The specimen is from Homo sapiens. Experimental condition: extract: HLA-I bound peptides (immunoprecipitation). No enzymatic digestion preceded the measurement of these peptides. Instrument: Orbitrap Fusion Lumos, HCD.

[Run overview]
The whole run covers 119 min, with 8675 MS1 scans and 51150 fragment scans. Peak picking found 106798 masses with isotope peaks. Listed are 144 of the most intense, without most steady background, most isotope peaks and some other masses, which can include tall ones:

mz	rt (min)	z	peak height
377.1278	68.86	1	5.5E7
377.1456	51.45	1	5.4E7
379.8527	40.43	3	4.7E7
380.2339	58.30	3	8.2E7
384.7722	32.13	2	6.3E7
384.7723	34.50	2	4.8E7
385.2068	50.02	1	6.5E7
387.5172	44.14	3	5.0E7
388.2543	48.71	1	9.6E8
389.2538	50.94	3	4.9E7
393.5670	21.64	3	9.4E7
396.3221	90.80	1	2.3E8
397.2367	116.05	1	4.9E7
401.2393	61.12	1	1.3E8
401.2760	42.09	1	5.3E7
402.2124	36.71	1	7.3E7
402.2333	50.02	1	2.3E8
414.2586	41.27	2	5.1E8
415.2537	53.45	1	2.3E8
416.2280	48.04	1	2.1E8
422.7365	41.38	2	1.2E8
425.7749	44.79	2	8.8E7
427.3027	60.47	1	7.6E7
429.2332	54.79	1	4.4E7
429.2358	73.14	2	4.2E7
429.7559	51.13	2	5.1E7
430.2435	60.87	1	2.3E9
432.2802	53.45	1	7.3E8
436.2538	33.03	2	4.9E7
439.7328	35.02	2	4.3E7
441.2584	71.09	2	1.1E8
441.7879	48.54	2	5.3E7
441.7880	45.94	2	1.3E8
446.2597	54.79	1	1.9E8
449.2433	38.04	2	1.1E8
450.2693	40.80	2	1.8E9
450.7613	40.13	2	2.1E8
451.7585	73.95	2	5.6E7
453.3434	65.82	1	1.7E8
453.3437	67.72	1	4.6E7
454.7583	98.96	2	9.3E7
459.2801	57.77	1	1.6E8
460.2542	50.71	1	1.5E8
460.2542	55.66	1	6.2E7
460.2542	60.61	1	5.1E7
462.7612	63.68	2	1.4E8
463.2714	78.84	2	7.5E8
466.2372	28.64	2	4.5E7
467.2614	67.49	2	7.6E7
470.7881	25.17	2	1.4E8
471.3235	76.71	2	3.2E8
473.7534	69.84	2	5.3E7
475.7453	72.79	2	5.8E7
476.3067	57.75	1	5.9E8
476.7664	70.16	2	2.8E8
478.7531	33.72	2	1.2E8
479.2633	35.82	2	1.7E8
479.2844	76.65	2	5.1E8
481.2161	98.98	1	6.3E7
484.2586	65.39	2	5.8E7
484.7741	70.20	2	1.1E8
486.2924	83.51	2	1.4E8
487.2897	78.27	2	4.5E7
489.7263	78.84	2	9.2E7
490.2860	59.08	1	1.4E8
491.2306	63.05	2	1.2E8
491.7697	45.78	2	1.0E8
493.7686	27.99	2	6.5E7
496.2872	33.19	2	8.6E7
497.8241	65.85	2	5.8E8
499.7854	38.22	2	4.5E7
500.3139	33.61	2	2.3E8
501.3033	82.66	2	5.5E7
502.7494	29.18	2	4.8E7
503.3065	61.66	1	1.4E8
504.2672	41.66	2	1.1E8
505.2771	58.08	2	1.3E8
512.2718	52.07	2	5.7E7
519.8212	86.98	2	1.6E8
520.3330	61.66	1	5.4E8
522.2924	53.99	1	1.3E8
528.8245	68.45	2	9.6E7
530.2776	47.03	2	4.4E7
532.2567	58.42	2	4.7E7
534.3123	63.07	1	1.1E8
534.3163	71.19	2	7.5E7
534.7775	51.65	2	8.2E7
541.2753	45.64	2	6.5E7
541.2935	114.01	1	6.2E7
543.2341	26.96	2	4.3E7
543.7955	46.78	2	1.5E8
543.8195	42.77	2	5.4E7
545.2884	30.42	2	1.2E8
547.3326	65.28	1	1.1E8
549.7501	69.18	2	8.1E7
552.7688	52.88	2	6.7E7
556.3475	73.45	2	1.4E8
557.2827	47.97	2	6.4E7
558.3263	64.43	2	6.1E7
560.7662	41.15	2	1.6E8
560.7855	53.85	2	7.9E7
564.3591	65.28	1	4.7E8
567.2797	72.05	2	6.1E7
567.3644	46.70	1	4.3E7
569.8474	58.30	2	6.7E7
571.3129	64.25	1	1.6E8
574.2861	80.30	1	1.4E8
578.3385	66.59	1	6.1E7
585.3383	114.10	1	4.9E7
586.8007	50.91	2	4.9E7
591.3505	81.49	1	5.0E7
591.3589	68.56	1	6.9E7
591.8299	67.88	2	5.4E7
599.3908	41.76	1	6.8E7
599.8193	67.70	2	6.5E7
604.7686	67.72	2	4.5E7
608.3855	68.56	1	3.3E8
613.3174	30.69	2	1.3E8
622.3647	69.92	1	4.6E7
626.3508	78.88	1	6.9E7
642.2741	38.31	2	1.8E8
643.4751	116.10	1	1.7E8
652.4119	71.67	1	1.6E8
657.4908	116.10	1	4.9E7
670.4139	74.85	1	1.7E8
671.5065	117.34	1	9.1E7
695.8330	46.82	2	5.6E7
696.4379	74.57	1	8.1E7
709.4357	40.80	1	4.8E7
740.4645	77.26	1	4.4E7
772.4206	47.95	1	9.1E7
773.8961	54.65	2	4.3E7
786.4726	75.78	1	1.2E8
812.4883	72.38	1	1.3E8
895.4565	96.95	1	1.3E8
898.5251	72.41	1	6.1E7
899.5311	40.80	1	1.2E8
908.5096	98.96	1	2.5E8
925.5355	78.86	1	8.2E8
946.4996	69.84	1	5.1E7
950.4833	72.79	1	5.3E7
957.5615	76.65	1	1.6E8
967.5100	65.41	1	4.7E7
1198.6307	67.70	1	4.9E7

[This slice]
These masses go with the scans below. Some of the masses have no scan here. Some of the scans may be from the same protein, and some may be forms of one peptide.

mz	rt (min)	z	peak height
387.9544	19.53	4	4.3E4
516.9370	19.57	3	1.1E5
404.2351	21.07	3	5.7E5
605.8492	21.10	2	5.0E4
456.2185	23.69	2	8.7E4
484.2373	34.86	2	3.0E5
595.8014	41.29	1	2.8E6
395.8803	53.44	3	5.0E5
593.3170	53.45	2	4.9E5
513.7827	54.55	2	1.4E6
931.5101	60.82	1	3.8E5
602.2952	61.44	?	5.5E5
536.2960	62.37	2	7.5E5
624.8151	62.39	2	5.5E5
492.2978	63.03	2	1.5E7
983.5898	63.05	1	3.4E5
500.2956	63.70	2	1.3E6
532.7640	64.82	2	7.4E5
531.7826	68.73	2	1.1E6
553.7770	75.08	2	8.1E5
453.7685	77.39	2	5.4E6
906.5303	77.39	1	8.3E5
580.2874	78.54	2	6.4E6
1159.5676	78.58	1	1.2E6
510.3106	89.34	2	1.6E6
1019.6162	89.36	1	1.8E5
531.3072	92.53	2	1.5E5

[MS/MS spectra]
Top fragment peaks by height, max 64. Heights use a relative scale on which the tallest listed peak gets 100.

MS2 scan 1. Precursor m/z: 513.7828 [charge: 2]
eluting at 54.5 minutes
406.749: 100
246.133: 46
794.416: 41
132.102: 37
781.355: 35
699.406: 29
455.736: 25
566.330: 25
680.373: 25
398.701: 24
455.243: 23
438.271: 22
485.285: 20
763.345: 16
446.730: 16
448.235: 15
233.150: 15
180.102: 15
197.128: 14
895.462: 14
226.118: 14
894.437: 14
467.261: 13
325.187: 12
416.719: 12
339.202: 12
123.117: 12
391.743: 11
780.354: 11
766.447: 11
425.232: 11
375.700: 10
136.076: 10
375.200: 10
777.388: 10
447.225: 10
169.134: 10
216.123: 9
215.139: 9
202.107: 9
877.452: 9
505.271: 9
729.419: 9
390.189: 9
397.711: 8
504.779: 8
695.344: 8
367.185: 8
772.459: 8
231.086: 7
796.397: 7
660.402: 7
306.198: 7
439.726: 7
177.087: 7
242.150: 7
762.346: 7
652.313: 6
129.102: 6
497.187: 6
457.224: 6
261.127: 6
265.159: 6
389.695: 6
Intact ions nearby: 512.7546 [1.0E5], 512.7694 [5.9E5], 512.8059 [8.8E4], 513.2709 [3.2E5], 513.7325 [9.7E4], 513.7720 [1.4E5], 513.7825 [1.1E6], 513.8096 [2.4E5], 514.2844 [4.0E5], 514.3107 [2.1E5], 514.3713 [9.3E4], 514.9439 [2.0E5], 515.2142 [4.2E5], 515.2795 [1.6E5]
Annotation:
* 132.102 = y(1) +I
* 233.150 = y(2) +T
* 197.128 = b(2) +VP
* 325.187 = b(3) +Q
* 438.271 = b(4) +L
* 566.330 = b(5) +Q
* 680.373 = b(6) +N
* 794.416 = b(7) +N
* 895.462 = b(8) +T
* 215.139 = y(2)-H2O
* 777.388 = b(7)-NH3
* 877.452 = b(8)-H2O
* 169.134 = a(2)
* 504.779 = parent-H2O++
* 505.271 = parent-NH3++
* 339.202 = internal PQL
* 467.261 = internal PQLQ
* 695.344 = internal PQLQNN
Candidate sequences:
1. VPQLQNNTI	good, 95%
Protein: Eukaryotic translation initiation factor 3 subunit A (EIF3A, Q14152)

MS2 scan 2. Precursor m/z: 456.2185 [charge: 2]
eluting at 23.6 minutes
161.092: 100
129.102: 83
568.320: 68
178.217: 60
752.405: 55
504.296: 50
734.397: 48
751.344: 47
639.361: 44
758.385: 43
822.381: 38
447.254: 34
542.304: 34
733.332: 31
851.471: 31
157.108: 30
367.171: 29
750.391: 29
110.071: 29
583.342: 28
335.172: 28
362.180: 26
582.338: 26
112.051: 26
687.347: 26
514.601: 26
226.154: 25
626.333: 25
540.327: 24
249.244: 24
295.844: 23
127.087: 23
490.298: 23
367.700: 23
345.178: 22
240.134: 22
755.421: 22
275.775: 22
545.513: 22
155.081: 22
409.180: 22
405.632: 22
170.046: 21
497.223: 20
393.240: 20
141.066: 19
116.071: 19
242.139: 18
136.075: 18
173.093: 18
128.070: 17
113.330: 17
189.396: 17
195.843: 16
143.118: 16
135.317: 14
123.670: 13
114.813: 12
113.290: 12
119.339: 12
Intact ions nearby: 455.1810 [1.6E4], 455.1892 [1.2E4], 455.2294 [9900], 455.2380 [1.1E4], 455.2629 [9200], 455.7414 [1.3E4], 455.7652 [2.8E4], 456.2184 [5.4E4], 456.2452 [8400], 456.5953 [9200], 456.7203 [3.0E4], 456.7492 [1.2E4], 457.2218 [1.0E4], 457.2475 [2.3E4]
Annotation:
* 161.092 = y(2) +AA
* 226.154 = b(2) +KP
* 751.344 = b(7)
* 822.381 = b(8) +A
* 687.347 = b(7)-CH4SO
* 733.332 = b(7)-H2O
* 367.171 = b(7)-H2O++
* 758.385 = b(8)-CH4SO
* 136.075 = immonium Y
Candidate sequences:
1. KPGYM(+15.99)GTAA	tentative, 45%
2. none of these	tentative, 55%
Protein: Acyl-coenzyme A synthetase ACSM2B, mitochondrial (ACSM2B, Q68CK6) (or a close relative), if the peptide is right

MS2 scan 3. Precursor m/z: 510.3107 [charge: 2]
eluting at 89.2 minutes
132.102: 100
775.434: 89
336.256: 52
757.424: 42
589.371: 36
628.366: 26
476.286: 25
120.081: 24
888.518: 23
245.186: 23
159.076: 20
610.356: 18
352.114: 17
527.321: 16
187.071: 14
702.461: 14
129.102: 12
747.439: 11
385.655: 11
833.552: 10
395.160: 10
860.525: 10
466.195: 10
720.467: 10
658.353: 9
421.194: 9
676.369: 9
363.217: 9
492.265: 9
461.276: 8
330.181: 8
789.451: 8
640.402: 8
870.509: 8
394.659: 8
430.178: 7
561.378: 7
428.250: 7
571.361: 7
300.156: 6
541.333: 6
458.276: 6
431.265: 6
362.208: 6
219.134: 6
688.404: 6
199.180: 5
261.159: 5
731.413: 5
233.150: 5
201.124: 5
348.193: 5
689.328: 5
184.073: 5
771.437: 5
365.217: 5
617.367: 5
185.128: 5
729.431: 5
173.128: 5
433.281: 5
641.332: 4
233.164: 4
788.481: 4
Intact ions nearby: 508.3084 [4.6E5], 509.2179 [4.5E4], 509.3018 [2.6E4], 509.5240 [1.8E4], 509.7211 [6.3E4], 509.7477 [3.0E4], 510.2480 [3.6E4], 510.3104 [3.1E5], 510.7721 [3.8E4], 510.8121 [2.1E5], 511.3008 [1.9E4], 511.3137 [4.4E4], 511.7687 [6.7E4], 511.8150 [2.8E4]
Annotation:
* 132.102 = y(1) +I
* 245.186 = y(2) +L
* 720.467 = y(6)
* 833.552 = y(7) +L
* 187.071 = b(2) +DA
* 300.156 = b(3) +L
* 428.250 = b(4) +K
* 527.321 = b(5) +V
* 628.366 = b(6) +T
* 775.434 = b(7) +F
* 888.518 = b(8) +L
* 702.461 = y(6)-H2O
* 610.356 = b(6)-H2O
* 757.424 = b(7)-H2O
* 870.509 = b(8)-H2O
* 159.076 = a(2)
* 747.439 = a(7)
* 860.525 = a(8)
* 173.128 = internal VT-CO
* 185.128 = internal AL
* 201.124 = internal VT
* 233.164 = internal FL-CO
* 261.159 = internal FL
* 330.181 = internal VTF-H2O
* 348.193 = internal VTF
* 362.208 = internal TFL
* 461.276 = internal VTFL
* 476.286 = internal KVTF
* 120.081 = immonium F
Candidate sequences:
1. DALKVTFLI	firm, 99%
Protein: Retrotransposon Gag-like protein 8C (RTL8C, A6ZKI3) (or a close relative)

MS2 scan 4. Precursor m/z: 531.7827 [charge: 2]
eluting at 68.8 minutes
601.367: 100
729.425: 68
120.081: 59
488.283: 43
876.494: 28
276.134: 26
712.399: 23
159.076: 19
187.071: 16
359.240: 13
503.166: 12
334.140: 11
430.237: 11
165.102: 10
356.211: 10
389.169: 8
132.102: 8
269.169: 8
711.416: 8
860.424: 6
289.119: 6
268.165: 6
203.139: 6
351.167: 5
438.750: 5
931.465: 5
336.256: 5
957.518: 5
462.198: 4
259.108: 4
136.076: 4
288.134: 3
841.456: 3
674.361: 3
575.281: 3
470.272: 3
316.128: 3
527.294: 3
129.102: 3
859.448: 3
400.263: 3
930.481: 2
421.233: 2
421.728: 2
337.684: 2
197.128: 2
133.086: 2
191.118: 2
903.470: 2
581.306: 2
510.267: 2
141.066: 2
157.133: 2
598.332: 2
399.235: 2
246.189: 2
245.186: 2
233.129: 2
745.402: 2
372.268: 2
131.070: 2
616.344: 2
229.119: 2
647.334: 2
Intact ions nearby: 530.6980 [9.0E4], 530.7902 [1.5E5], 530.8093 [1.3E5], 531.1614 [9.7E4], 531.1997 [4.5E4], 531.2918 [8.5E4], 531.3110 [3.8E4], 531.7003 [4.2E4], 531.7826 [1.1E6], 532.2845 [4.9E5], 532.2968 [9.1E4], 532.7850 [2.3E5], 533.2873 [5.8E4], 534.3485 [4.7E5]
Annotation:
* 132.102 = y(1) +I
* 203.139 = y(2) +A
* 359.240 = y(3) +R
* 488.283 = y(4) +E
* 601.367 = y(5) +L
* 729.425 = y(6) +Q
* 876.494 = y(7) +F
* 438.750 = y(7)++
* 187.071 = b(2) +DA
* 334.140 = b(3) +F
* 462.198 = b(4) +Q
* 575.281 = b(5) +L
* 860.424 = b(7) +ER
* 931.465 = b(8) +A
* 470.272 = y(4)-H2O
* 711.416 = y(6)-H2O
* 712.399 = y(6)-NH3
* 356.211 = y(6)-H2O++
* 430.237 = y(7)-NH3++
* 316.128 = b(3)-H2O
* 159.076 = a(2)
* 903.470 = a(8)
* 276.134 = internal FQ
* 399.235 = internal LER
* 527.294 = internal QLER
* 120.081 = immonium F
Candidate sequences:
1. DAFQLERAI	firm, 99%
Protein: Eukaryotic translation initiation factor 3 subunit A (EIF3A, Q14152)

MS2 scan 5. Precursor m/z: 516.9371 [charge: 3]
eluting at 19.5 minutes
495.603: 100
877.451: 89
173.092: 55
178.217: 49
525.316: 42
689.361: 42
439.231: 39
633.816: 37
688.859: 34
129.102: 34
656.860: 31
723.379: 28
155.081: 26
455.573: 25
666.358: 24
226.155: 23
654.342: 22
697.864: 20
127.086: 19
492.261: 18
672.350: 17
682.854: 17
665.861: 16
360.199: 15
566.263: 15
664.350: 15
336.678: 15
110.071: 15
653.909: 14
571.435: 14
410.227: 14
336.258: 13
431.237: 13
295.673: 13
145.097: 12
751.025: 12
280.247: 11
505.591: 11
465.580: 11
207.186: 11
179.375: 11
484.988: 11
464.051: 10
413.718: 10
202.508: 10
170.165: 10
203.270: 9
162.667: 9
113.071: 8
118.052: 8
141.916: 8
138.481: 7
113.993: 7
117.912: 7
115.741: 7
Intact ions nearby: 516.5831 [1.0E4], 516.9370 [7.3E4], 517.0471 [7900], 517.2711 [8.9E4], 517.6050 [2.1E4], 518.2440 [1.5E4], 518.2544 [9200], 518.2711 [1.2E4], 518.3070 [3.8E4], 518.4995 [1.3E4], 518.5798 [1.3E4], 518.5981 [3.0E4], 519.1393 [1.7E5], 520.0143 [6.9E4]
Annotation:
* 173.092 = y(2) +PG
* 666.358 = y(8)
* 723.379 = y(9) +G
* 877.451 = y(11) +PG
* 439.231 = y(11)++
* 633.816 = y(15)++
* 697.864 = y(16)++ +K
* 465.580 = y(16)+++
* 155.081 = b(2) +GP
* 525.316 = b(6)
* 672.350 = b(7) +M(+15.99)
* 336.678 = b(7)++
* 413.718 = b(9)++ +PG
* 688.859 = b(16)++
* 665.861 = y(16)-CH4SO++
* 654.342 = b(7)-H2O
* 127.086 = a(2)
* 495.603 = parent-CH4SO+++
* 226.155 = internal PK
* 689.361 = b(16)++ isotope
Candidate sequences:
1. GPKGGKM(+15.99)PGGPKPGGGPG	good, 90%
Protein: Splicing factor, proline- and glutamine-rich (SFPQ, P23246)

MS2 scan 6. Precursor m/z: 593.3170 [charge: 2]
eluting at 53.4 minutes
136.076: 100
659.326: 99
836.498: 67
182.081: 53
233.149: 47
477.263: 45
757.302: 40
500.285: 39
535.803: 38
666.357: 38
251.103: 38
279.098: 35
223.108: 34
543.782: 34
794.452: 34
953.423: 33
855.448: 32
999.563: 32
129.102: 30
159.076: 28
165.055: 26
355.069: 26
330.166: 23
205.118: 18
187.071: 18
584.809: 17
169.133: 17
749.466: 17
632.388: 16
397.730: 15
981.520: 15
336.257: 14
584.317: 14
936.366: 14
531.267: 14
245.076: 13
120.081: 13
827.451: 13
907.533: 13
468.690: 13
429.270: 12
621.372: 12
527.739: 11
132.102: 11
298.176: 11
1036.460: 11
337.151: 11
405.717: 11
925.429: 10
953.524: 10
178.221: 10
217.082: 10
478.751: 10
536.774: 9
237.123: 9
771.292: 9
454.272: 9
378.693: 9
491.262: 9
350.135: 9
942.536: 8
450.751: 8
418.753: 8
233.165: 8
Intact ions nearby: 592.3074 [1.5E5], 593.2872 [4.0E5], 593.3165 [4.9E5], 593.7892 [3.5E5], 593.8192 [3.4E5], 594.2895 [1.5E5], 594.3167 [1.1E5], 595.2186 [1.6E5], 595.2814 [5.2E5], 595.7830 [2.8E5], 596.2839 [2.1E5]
Annotation:
* 205.118 = y(2) +SV
* 621.372 = y(5) +RFI
* 749.466 = y(6) +K
* 836.498 = y(7) +S
* 418.753 = y(7)++
* 999.563 = y(8) +Y
* 500.285 = y(8)++
* 535.803 = y(9)++ +A
* 187.071 = b(2) +DA
* 350.135 = b(3) +Y
* 981.520 = b(8)
* 491.262 = b(8)++
* 159.076 = a(2)
* 953.524 = a(8)
* 584.317 = parent-H2O++
* 584.809 = parent-NH3++
* 120.081 = immonium F
* 136.076 = immonium Y
Candidate sequences:
1. DAYSKRFISV	firm, 99%
Protein: Arf-GAP with Rho-GAP domain, ANK repeat and PH domain-containing protein 1 (ARAP1, Q96P48)

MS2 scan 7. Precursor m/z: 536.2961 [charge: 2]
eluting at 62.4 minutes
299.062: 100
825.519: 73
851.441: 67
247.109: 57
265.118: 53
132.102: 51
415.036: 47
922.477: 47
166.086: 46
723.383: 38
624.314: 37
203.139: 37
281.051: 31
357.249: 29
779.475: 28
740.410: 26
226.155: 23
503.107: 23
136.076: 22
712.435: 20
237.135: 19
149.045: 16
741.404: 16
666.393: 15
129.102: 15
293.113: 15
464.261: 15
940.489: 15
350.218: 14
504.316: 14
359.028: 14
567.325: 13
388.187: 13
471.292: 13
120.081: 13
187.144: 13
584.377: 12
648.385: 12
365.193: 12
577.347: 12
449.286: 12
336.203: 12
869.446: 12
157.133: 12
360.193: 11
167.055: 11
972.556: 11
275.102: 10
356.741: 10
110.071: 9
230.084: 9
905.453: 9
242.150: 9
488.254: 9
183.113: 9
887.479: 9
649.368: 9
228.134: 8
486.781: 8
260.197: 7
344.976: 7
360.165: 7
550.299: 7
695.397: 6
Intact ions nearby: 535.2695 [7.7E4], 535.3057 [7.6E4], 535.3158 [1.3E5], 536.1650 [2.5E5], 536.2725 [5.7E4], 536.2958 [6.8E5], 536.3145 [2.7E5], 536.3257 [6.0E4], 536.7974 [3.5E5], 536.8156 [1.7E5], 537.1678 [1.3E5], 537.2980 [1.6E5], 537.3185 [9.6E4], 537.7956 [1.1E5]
Annotation:
* 132.102 = y(1) +I
* 203.139 = y(2) +A
* 567.325 = y(5) +HVQ
* 666.393 = y(6) +V
* 779.475 = y(7) +I
* 293.113 = b(2) +EY
* 869.446 = b(7)
* 940.489 = b(8) +A
* 550.299 = y(5)-NH3
* 649.368 = y(6)-NH3
* 275.102 = b(2)-H2O
* 388.187 = b(3)-H2O
* 624.314 = b(5)-H2O
* 723.383 = b(6)-H2O
* 851.441 = b(7)-H2O
* 922.477 = b(8)-H2O
* 265.118 = a(2)
* 336.203 = internal VHV
* 350.218 = internal IVH
* 365.193 = internal HVQ
* 449.286 = internal IVHV
* 464.261 = internal VHVQ
* 110.071 = immonium H
* 136.076 = immonium Y
Candidate sequences:
1. EYIVHVQAI	firm, 99%
Protein: Fibronectin type III domain-containing protein 5 (FNDC5, Q8NAU1)

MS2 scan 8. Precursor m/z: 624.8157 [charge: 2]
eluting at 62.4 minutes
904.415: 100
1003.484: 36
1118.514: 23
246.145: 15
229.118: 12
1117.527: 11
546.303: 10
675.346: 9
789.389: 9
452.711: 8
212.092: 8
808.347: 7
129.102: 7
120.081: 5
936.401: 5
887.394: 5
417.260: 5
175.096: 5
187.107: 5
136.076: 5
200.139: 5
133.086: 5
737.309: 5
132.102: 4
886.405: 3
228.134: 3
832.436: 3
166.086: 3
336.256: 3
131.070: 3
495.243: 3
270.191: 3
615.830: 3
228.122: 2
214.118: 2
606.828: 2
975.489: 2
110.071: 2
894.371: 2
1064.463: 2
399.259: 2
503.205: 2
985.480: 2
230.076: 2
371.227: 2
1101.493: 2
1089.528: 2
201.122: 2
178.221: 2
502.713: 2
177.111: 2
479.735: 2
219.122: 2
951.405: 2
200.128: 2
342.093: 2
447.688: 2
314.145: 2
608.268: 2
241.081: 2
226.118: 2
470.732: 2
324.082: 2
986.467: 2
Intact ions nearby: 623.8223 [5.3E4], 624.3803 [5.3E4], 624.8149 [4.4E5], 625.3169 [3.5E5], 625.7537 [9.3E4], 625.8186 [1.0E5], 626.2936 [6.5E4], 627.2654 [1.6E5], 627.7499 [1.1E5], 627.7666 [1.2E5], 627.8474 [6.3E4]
Annotation:
* 132.102 = y(1) +L
* 246.145 = y(2) +N
* 270.191 = b(2) +RL
* 417.260 = b(3) +F
* 546.303 = b(4) +E
* 675.346 = b(5) +E
* 789.389 = b(6) +N
* 904.415 = b(7) +D
* 452.711 = b(7)++
* 1003.484 = b(8) +V
* 1117.527 = b(9) +N
* 228.134 = y(2)-H2O
* 229.118 = y(2)-NH3
* 886.405 = b(7)-H2O
* 887.394 = b(7)-NH3
* 985.480 = b(8)-H2O
* 986.467 = b(8)-NH3
* 975.489 = a(8)
* 1089.528 = a(9)
* 214.118 = internal VN
* 230.076 = internal ND
* 120.081 = immonium F
Candidate sequences:
1. RLFEENDVNL	firm, 99%
Protein: Phenylalanine-4-hydroxylase (PAH, P00439)

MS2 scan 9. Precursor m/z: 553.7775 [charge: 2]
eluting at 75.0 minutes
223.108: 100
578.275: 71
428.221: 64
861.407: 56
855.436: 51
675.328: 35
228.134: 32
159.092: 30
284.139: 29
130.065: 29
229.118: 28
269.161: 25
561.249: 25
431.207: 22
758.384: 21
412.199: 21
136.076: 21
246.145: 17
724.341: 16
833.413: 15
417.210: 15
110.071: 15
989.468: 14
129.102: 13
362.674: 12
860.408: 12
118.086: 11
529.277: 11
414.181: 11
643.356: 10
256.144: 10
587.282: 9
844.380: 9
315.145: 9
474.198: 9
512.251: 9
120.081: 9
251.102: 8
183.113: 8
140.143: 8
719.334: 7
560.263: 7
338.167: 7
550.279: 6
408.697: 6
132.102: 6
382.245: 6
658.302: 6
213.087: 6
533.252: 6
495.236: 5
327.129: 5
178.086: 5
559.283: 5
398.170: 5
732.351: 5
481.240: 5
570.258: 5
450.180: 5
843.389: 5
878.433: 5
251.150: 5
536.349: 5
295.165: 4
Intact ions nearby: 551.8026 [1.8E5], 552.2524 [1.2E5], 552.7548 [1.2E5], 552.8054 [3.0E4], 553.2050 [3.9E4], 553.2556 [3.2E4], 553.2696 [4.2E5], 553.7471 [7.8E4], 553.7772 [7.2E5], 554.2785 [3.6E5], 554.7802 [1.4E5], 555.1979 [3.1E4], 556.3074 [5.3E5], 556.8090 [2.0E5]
Annotation:
* 118.086 = y(1) +V
* 246.145 = y(2) +Q
* 529.277 = y(4) +PW
* 431.207 = b(4)
* 578.275 = b(5) +F
* 675.328 = b(6) +P
* 338.167 = b(6)++
* 861.407 = b(7) +W
* 989.468 = b(8) +Q
* 495.236 = b(8)++
* 228.134 = y(2)-H2O
* 229.118 = y(2)-NH3
* 512.251 = y(4)-NH3
* 414.181 = b(4)-NH3
* 560.263 = b(5)-H2O
* 561.249 = b(5)-NH3
* 658.302 = b(6)-NH3
* 843.389 = b(7)-H2O
* 844.380 = b(7)-NH3
* 550.279 = a(5)
* 833.413 = a(7)
* 412.199 = internal PWQ
* 450.180 = internal MGNF
* 120.081 = immonium F
* 159.092 = immonium W
Candidate sequences:
1. KMGNFPWQV	firm, 99%
Protein: Complement C1r subcomponent (C1R, P00736)
Probable second peptide in the scan: SYPDNFLHI/2 at m/z 553.27, with y(1) 132.102, b(2) 251.102, y(2) 269.161, y(3) 382.245, y(5) 643.356, y(6) 758.384, y(7) 855.436

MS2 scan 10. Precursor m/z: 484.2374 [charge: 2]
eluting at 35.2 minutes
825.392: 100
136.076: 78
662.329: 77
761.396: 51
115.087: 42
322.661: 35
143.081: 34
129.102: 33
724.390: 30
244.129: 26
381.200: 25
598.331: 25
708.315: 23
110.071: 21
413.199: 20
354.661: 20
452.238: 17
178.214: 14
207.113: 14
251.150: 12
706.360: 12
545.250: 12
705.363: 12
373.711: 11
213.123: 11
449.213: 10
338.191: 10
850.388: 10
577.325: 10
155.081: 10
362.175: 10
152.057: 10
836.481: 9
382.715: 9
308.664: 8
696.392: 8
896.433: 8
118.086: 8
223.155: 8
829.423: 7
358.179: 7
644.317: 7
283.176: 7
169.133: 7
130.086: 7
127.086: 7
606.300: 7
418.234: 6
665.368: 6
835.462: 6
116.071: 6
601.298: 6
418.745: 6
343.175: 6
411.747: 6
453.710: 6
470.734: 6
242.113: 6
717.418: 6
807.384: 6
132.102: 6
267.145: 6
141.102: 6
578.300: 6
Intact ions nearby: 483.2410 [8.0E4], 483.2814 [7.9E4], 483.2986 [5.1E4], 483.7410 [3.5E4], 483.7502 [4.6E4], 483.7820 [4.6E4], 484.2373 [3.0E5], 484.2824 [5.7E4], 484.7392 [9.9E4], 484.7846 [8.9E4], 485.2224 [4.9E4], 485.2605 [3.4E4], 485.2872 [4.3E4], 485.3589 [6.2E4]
Annotation:
* 118.086 = y(1) +V
* 362.175 = y(3) +PM(+15.99)
* 662.329 = y(6) +GRS
* 825.392 = y(7) +Y
* 413.199 = y(7)++
* 896.433 = y(8) +A
* 143.081 = b(2) +AA
* 606.300 = b(6)
* 850.388 = b(8) +PM(+15.99)
* 598.331 = y(6)-CH4SO
* 644.317 = y(6)-H2O
* 322.661 = y(6)-H2O++
* 761.396 = y(7)-CH4SO
* 807.384 = y(7)-H2O
* 381.200 = y(7)-CH4SO++
* 343.175 = b(7)-H2O++
* 115.087 = a(2)
* 452.238 = parent-CH4SO++
* 136.076 = immonium Y
Candidate sequences:
1. AAYGRSPM(+15.99)V	firm, 99%
Protein: Transducin-like enhancer protein 3 (TLE3, Q04726)

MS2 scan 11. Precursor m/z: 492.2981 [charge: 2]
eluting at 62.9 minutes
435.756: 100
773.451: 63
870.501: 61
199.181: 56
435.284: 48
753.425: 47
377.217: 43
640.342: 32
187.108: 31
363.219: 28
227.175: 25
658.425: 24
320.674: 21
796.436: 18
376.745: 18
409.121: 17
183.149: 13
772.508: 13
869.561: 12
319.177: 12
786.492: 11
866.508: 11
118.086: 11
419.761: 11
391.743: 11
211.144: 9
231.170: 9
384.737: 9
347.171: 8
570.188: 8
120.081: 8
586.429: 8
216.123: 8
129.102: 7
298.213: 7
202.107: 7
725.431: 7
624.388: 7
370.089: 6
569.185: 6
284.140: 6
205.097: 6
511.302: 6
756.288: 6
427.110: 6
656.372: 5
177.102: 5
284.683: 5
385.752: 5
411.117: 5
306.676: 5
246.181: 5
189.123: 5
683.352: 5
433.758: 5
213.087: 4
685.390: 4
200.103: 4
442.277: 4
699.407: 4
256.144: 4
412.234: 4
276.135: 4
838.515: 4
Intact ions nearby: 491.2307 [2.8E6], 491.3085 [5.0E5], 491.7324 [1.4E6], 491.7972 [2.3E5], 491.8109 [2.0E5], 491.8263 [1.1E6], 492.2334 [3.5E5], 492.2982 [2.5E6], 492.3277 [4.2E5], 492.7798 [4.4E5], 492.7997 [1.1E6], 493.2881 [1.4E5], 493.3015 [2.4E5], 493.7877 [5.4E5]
Annotation:
* 118.086 = y(1) +V
* 231.170 = y(2) +I
* 658.425 = y(6)
* 773.451 = y(7) +D
* 870.501 = y(8) +P
* 435.756 = y(8)++
* 211.144 = b(2) +LP
* 640.342 = b(6)
* 320.674 = b(6)++
* 753.425 = b(7) +L
* 377.217 = b(7)++
* 866.508 = b(8) +I
* 433.758 = b(8)++
* 183.149 = a(2)
* 725.431 = a(7)
* 838.515 = a(8)
* 199.181 = internal LI-CO
* 213.087 = internal PD
* 227.175 = internal LI
Candidate sequences:
1. LPDGRTLIV	firm, 99%
Protein: Transducin-like enhancer protein 3 (TLE3, Q04726) (or a close relative)

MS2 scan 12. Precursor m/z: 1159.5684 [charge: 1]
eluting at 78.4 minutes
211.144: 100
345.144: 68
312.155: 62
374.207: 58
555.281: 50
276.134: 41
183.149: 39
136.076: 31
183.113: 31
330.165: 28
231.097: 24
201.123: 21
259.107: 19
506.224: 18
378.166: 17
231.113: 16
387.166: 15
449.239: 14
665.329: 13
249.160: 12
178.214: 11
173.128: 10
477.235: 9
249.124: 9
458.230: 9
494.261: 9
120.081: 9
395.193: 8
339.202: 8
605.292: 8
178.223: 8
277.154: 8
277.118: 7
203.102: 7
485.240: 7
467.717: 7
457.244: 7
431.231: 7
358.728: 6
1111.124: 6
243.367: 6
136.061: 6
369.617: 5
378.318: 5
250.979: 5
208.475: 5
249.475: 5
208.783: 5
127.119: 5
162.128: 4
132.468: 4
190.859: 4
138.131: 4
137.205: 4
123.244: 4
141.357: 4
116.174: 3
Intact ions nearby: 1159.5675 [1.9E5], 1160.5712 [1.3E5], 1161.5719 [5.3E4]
Annotation:
* 345.144 = y(2) +YY
* 458.230 = y(3) +L
* 555.281 = y(4) +P
* 201.123 = b(2) +VT
* 330.165 = b(3) +E
* 477.235 = b(4) +F
* 605.292 = b(5) +Q
* 173.128 = a(2)
* 449.239 = a(4)
* 339.202 = internal QPL
* 374.207 = internal PLY
* 378.166 = internal TEF
* 506.224 = internal TEFQ
* 120.081 = immonium F
* 136.076 = immonium Y
Candidate sequences:
1. VTEFQPLYY	firm, 99%
Protein: Phenylalanine-4-hydroxylase (PAH, P00439)

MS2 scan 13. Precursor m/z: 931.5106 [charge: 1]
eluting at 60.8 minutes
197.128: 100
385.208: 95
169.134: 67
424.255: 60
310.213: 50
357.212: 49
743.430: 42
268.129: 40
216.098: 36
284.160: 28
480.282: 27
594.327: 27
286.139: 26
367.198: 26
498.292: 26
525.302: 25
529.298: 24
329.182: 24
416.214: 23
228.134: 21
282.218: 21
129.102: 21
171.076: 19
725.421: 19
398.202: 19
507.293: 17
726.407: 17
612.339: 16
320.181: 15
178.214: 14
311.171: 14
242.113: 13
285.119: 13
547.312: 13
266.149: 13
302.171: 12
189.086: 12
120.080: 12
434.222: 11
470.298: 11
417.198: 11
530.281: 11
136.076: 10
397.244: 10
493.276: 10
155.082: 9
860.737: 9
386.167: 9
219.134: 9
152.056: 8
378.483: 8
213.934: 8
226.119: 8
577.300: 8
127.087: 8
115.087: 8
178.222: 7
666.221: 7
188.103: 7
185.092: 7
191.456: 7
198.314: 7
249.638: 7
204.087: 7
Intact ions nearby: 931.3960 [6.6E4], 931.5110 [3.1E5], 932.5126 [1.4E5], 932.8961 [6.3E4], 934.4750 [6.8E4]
Annotation:
* 219.134 = y(2) +SL
* 320.181 = y(3) +T
* 434.222 = y(4) +N
* 547.312 = y(5) +I
* 743.430 = y(7) +PV
* 189.086 = b(2) +TS
* 286.139 = b(3) +P
* 385.208 = b(4) +V
* 498.292 = b(5) +I
* 612.339 = b(6) +N
* 302.171 = y(3)-H2O
* 416.214 = y(4)-H2O
* 417.198 = y(4)-NH3
* 529.298 = y(5)-H2O
* 530.281 = y(5)-NH3
* 725.421 = y(7)-H2O
* 726.407 = y(7)-NH3
* 367.198 = b(4)-H2O
* 480.282 = b(5)-H2O
* 594.327 = b(6)-H2O
* 357.212 = a(4)
* 470.298 = a(5)
* 266.149 = internal SPV-H2O
* 284.160 = internal SPV
* 310.213 = internal PVI
* 311.171 = internal INT-H2O
* 329.182 = internal INT
* 397.244 = internal SPVI
* 424.255 = internal PVIN
* 525.302 = internal PVINT
Candidate sequences:
1. TSPVINTSL	firm, 99%
Protein: Ankyrin repeat domain-containing protein 13A (ANKRD13A, Q8IZ07)

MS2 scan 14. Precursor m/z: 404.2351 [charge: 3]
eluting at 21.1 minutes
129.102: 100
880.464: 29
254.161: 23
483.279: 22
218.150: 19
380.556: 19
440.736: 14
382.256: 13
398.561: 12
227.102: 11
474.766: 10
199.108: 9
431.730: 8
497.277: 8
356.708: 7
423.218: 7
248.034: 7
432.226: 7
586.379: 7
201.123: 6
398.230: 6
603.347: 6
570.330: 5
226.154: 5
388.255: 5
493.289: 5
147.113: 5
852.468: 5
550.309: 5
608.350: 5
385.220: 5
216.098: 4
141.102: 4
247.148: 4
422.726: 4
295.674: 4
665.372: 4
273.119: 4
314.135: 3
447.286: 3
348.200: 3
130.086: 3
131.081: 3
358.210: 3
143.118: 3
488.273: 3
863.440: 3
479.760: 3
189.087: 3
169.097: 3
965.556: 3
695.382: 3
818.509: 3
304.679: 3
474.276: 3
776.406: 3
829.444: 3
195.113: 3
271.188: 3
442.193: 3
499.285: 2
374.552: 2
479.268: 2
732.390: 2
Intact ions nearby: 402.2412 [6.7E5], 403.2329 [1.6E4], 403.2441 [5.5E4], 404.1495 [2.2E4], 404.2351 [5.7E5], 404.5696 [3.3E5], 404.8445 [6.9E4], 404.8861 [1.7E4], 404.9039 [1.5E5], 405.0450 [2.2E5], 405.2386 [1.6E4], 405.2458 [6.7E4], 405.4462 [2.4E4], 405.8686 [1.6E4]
Annotation:
* 218.150 = y(2) +KA
* 388.255 = y(4) +GI
* 603.347 = y(6) +SQ
* 732.390 = y(7) +E
* 829.444 = y(8) +P
* 479.268 = y(9)++ +K
* 254.161 = b(2) +RP
* 382.256 = b(3) +K
* 608.350 = b(5) +PE
* 304.679 = b(5)++
* 695.382 = b(6) +S
* 348.200 = b(6)++
* 880.464 = b(8) +QG
* 440.736 = b(8)++
* 497.277 = b(9)++ +I
* 201.123 = y(2)-NH3
* 499.285 = y(5)-NH3
* 295.674 = b(5)-H2O++
* 863.440 = b(8)-NH3
* 431.730 = b(8)-H2O++
* 432.226 = b(8)-NH3++
* 488.273 = b(9)-H2O++
* 852.468 = a(8)
* 398.230 = parent-H2O+++
* 398.561 = parent-NH3+++
* 273.119 = internal SQG
* 314.135 = internal PES
* 442.193 = internal PESQ
Candidate sequences:
1. RPKPESQGIKA	firm, 99%
Protein: Zinc finger protein 281 (ZNF281, Q9Y2X9)

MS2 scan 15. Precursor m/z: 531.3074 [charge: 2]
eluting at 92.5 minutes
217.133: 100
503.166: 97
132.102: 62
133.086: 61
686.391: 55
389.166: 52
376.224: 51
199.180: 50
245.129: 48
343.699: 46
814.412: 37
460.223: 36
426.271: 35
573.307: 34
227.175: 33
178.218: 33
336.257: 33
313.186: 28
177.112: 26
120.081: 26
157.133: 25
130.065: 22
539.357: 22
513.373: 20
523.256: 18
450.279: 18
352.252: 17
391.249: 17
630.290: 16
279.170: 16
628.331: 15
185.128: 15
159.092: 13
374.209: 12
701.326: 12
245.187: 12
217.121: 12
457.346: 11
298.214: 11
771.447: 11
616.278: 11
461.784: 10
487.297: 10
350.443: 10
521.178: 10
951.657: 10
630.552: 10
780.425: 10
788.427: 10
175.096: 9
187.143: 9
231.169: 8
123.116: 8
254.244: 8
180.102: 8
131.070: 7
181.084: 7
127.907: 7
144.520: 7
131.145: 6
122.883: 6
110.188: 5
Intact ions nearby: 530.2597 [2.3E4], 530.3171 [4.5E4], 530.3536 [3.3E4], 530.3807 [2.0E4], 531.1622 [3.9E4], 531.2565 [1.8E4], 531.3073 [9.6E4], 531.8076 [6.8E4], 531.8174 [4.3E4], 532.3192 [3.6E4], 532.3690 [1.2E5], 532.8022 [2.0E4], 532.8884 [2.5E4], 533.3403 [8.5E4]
Annotation:
* 132.102 = y(1) +L
* 279.170 = y(2) +F
* 376.224 = y(3) +P
* 523.256 = y(4) +M(+15.99)
* 227.175 = b(2) +IL
* 298.214 = b(3) +A
* 426.271 = b(4) +Q
* 539.357 = b(5) +I
* 686.391 = b(6) +M(+15.99)
* 199.180 = a(2)
* 313.186 = internal LAQ
* 460.223 = internal AQIM(+15.99)
* 120.081 = immonium F
Candidate sequences:
1. ILAQIM(+15.99)PFL	firm, 99%
Protein: Transducin-like enhancer protein 3 (TLE3, Q04726)

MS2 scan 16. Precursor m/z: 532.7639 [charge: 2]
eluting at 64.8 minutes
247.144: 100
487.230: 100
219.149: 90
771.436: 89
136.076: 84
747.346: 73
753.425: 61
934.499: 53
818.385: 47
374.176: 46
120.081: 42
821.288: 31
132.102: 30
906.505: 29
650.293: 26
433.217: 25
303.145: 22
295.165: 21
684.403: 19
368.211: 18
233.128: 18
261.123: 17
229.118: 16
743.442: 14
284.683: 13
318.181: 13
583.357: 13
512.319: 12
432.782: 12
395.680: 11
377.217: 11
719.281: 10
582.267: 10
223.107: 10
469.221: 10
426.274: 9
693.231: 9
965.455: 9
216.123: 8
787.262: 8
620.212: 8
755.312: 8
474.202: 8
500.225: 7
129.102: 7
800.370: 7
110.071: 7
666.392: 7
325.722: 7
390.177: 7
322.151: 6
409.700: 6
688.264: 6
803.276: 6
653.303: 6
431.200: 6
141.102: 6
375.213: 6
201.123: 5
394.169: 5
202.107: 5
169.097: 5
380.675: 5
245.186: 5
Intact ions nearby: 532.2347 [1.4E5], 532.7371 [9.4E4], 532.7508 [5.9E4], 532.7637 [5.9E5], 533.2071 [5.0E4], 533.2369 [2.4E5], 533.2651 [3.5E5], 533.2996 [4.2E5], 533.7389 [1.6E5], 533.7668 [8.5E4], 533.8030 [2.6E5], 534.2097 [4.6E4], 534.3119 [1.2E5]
Annotation:
* 303.145 = y(2) +HF
* 390.177 = y(3) +S
* 487.230 = y(4) +P
* 650.293 = y(5) +Y
* 747.346 = y(6) +P
* 374.176 = y(6)++
* 818.385 = y(7) +A
* 965.455 = y(8) +F
* 247.144 = b(2) +VF
* 318.181 = b(3) +A
* 469.221 = y(4)-H2O
* 800.370 = y(7)-H2O
* 219.149 = a(2)
* 141.102 = internal AP-CO
* 169.097 = internal AP
* 233.128 = internal PY-CO
* 261.123 = internal PY
* 322.151 = internal PSH
* 582.267 = internal PYPSH
* 110.071 = immonium H
* 120.081 = immonium F
* 136.076 = immonium Y
Candidate sequences:
1. VFAPYPSHF	firm, 99%
Protein: Membrane-spanning 4-domains subfamily A member 7 (MS4A7, Q9GZW8)
Probable second peptide in the scan: RLLEATSYL/2 at m/z 533.30, with y(1) 132.102, y(2) 295.165, b(4) 512.319, b(5) 583.357, b(6) 684.403, b(7) 771.436, b(8) 934.499

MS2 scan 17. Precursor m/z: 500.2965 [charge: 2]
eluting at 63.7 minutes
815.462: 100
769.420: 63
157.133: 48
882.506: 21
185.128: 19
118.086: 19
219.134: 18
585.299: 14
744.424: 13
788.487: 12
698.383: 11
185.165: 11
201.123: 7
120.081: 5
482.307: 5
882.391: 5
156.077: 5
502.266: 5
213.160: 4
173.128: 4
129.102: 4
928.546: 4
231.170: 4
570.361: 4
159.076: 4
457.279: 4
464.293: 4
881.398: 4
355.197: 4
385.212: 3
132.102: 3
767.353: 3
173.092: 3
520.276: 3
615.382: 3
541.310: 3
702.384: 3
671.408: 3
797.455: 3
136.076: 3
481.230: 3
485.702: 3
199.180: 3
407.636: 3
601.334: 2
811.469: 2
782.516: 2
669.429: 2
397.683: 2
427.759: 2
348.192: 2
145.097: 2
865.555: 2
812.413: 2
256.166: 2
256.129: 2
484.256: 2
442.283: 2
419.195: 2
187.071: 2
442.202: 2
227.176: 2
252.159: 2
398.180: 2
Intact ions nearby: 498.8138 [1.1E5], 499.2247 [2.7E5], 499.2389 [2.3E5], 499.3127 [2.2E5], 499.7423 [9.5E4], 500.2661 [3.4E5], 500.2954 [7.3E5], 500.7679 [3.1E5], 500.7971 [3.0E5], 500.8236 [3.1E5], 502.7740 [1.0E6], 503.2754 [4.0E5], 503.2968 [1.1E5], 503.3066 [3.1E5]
Annotation:
* 118.086 = y(1) +V
* 231.170 = y(2) +I
* 615.382 = y(5) +RLD
* 744.424 = y(6) +E
* 815.462 = y(7) +A
* 928.546 = y(8) +L
* 185.128 = b(2) +AL
* 256.166 = b(3) +A
* 385.212 = b(4) +E
* 541.310 = b(5) +R
* 769.420 = b(7) +LD
* 882.506 = b(8) +I
* 213.160 = y(2)-H2O
* 797.455 = y(7)-H2O
* 157.133 = a(2)
Candidate sequences:
1. ALAERLDIV	firm, 99%
Protein: Biogenesis of lysosome-related organelles complex 1 subunit 3 (BLOC1S3, Q6QNY0)

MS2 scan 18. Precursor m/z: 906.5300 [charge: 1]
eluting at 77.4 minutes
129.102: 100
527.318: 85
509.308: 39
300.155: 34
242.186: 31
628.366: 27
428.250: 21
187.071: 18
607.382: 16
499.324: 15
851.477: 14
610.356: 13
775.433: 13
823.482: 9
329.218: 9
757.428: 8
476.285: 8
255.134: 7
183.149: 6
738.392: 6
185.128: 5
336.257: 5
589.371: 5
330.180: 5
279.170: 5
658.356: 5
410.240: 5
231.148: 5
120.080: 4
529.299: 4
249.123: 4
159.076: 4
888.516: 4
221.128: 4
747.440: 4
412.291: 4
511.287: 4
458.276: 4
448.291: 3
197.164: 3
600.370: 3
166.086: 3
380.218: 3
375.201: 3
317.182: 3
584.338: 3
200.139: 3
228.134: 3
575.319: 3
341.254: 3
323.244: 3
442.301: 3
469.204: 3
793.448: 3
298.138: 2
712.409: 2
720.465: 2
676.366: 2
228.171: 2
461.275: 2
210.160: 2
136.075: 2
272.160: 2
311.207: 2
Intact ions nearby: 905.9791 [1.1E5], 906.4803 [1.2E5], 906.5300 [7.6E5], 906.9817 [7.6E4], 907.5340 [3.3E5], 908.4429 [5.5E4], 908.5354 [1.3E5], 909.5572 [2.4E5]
Compared with scan 3, the neutral mass is about 113.08 Da lighter. Shared peaks include that scan's b(2), b(3), b(4), b(5), b(6) and b(7). Shifted by that mass: that scan's y(6) to 607.382 (y(5) here), y(7) to 720.465 (y(6) here).
Annotation:
* 279.170 = y(2) +FL
* 380.218 = y(3) +T
* 607.382 = y(5) +KV
* 720.465 = y(6) +L
* 187.071 = b(2) +DA
* 300.155 = b(3) +L
* 428.250 = b(4) +K
* 527.318 = b(5) +V
* 628.366 = b(6) +T
* 775.433 = b(7) +F
* 461.275 = y(4)-H2O
* 589.371 = y(5)-H2O
* 410.240 = b(4)-H2O
* 509.308 = b(5)-H2O
* 610.356 = b(6)-H2O
* 757.428 = b(7)-H2O
* 159.076 = a(2)
* 272.160 = a(3)
* 499.324 = a(5)
* 600.370 = a(6)
* 747.440 = a(7)
* 888.516 = parent-H2O
* 185.128 = internal AL
* 221.128 = internal TF-CO
* 228.171 = internal KV
* 242.186 = internal LK
* 249.123 = internal TF
* 311.207 = internal KVT-H2O
* 329.218 = internal KVT
* 341.254 = internal LKV
* 412.291 = internal ALKV
* 442.301 = internal LKVT
* 476.285 = internal KVTF
* 120.080 = immonium F
Candidate sequences:
1. DALKVTFL	firm, 99%
Protein: Retrotransposon Gag-like protein 8C (RTL8C, A6ZKI3) (or a close relative)

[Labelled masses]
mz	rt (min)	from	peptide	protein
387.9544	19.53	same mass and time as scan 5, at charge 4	GPKGGKM(+15.99)PGGPKPGGGPG	SFPQ
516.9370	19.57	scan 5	GPKGGKM(+15.99)PGGPKPGGGPG	SFPQ
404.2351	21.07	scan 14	RPKPESQGIKA	ZNF281
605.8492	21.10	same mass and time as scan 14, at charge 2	RPKPESQGIKA	ZNF281
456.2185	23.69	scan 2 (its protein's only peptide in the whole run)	KPGYM(+15.99)GTAA (only a guess)	ACSM2B (or a close relative), if the peptide is right (rests on one peptide)
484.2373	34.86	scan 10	AAYGRSPM(+15.99)V	TLE3
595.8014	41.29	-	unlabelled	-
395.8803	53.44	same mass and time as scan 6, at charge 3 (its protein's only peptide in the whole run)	DAYSKRFISV	ARAP1 (rests on one peptide)
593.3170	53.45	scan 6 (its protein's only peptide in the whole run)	DAYSKRFISV	ARAP1 (rests on one peptide)
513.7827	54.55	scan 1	VPQLQNNTI	EIF3A
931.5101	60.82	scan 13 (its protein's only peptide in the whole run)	TSPVINTSL	ANKRD13A (rests on one peptide)
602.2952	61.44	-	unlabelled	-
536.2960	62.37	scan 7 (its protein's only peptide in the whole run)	EYIVHVQAI	FNDC5 (rests on one peptide)
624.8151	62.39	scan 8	RLFEENDVNL	PAH
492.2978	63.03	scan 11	LPDGRTLIV	TLE3 (or a close relative)
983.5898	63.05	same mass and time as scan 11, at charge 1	LPDGRTLIV	TLE3 (or a close relative)
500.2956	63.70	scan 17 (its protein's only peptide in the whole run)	ALAERLDIV	BLOC1S3 (rests on one peptide)
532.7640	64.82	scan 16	VFAPYPSHF	MS4A7
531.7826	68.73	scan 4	DAFQLERAI	EIF3A
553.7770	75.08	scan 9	KMGNFPWQV	C1R
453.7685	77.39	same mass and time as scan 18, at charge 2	DALKVTFL	RTL8C (or a close relative)
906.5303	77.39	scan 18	DALKVTFL	RTL8C (or a close relative)
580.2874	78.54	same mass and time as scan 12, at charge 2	VTEFQPLYY	PAH
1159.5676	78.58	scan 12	VTEFQPLYY	PAH
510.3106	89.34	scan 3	DALKVTFLI	RTL8C (or a close relative)
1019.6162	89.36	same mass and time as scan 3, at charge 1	DALKVTFLI	RTL8C (or a close relative)
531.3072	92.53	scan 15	ILAQIM(+15.99)PFL	TLE3

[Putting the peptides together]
- Scans 1 and 4: 2 peptides of Eukaryotic translation initiation factor 3 subunit A (EIF3A, Q14152). These scans cover residues 428-436 and 463-471 of its 1382 residues.
- Scans 3 and 18: 2 peptides of Retrotransposon Gag-like protein 8C (RTL8C, A6ZKI3). These scans cover residues 61-69 of its 113 residues. Each could also come from a close relative.
- Scans 8 and 12: 2 peptides of Phenylalanine-4-hydroxylase (PAH, P00439). These scans cover residues 53-62 and 379-387 of its 452 residues.
- Scans 10, 11 and 15: 3 peptides of Transducin-like enhancer protein 3 (TLE3, Q04726). These scans cover residues 88-96, 408-416 and 541-549 of its 772 residues. 1 of the peptides could also come from a close relative.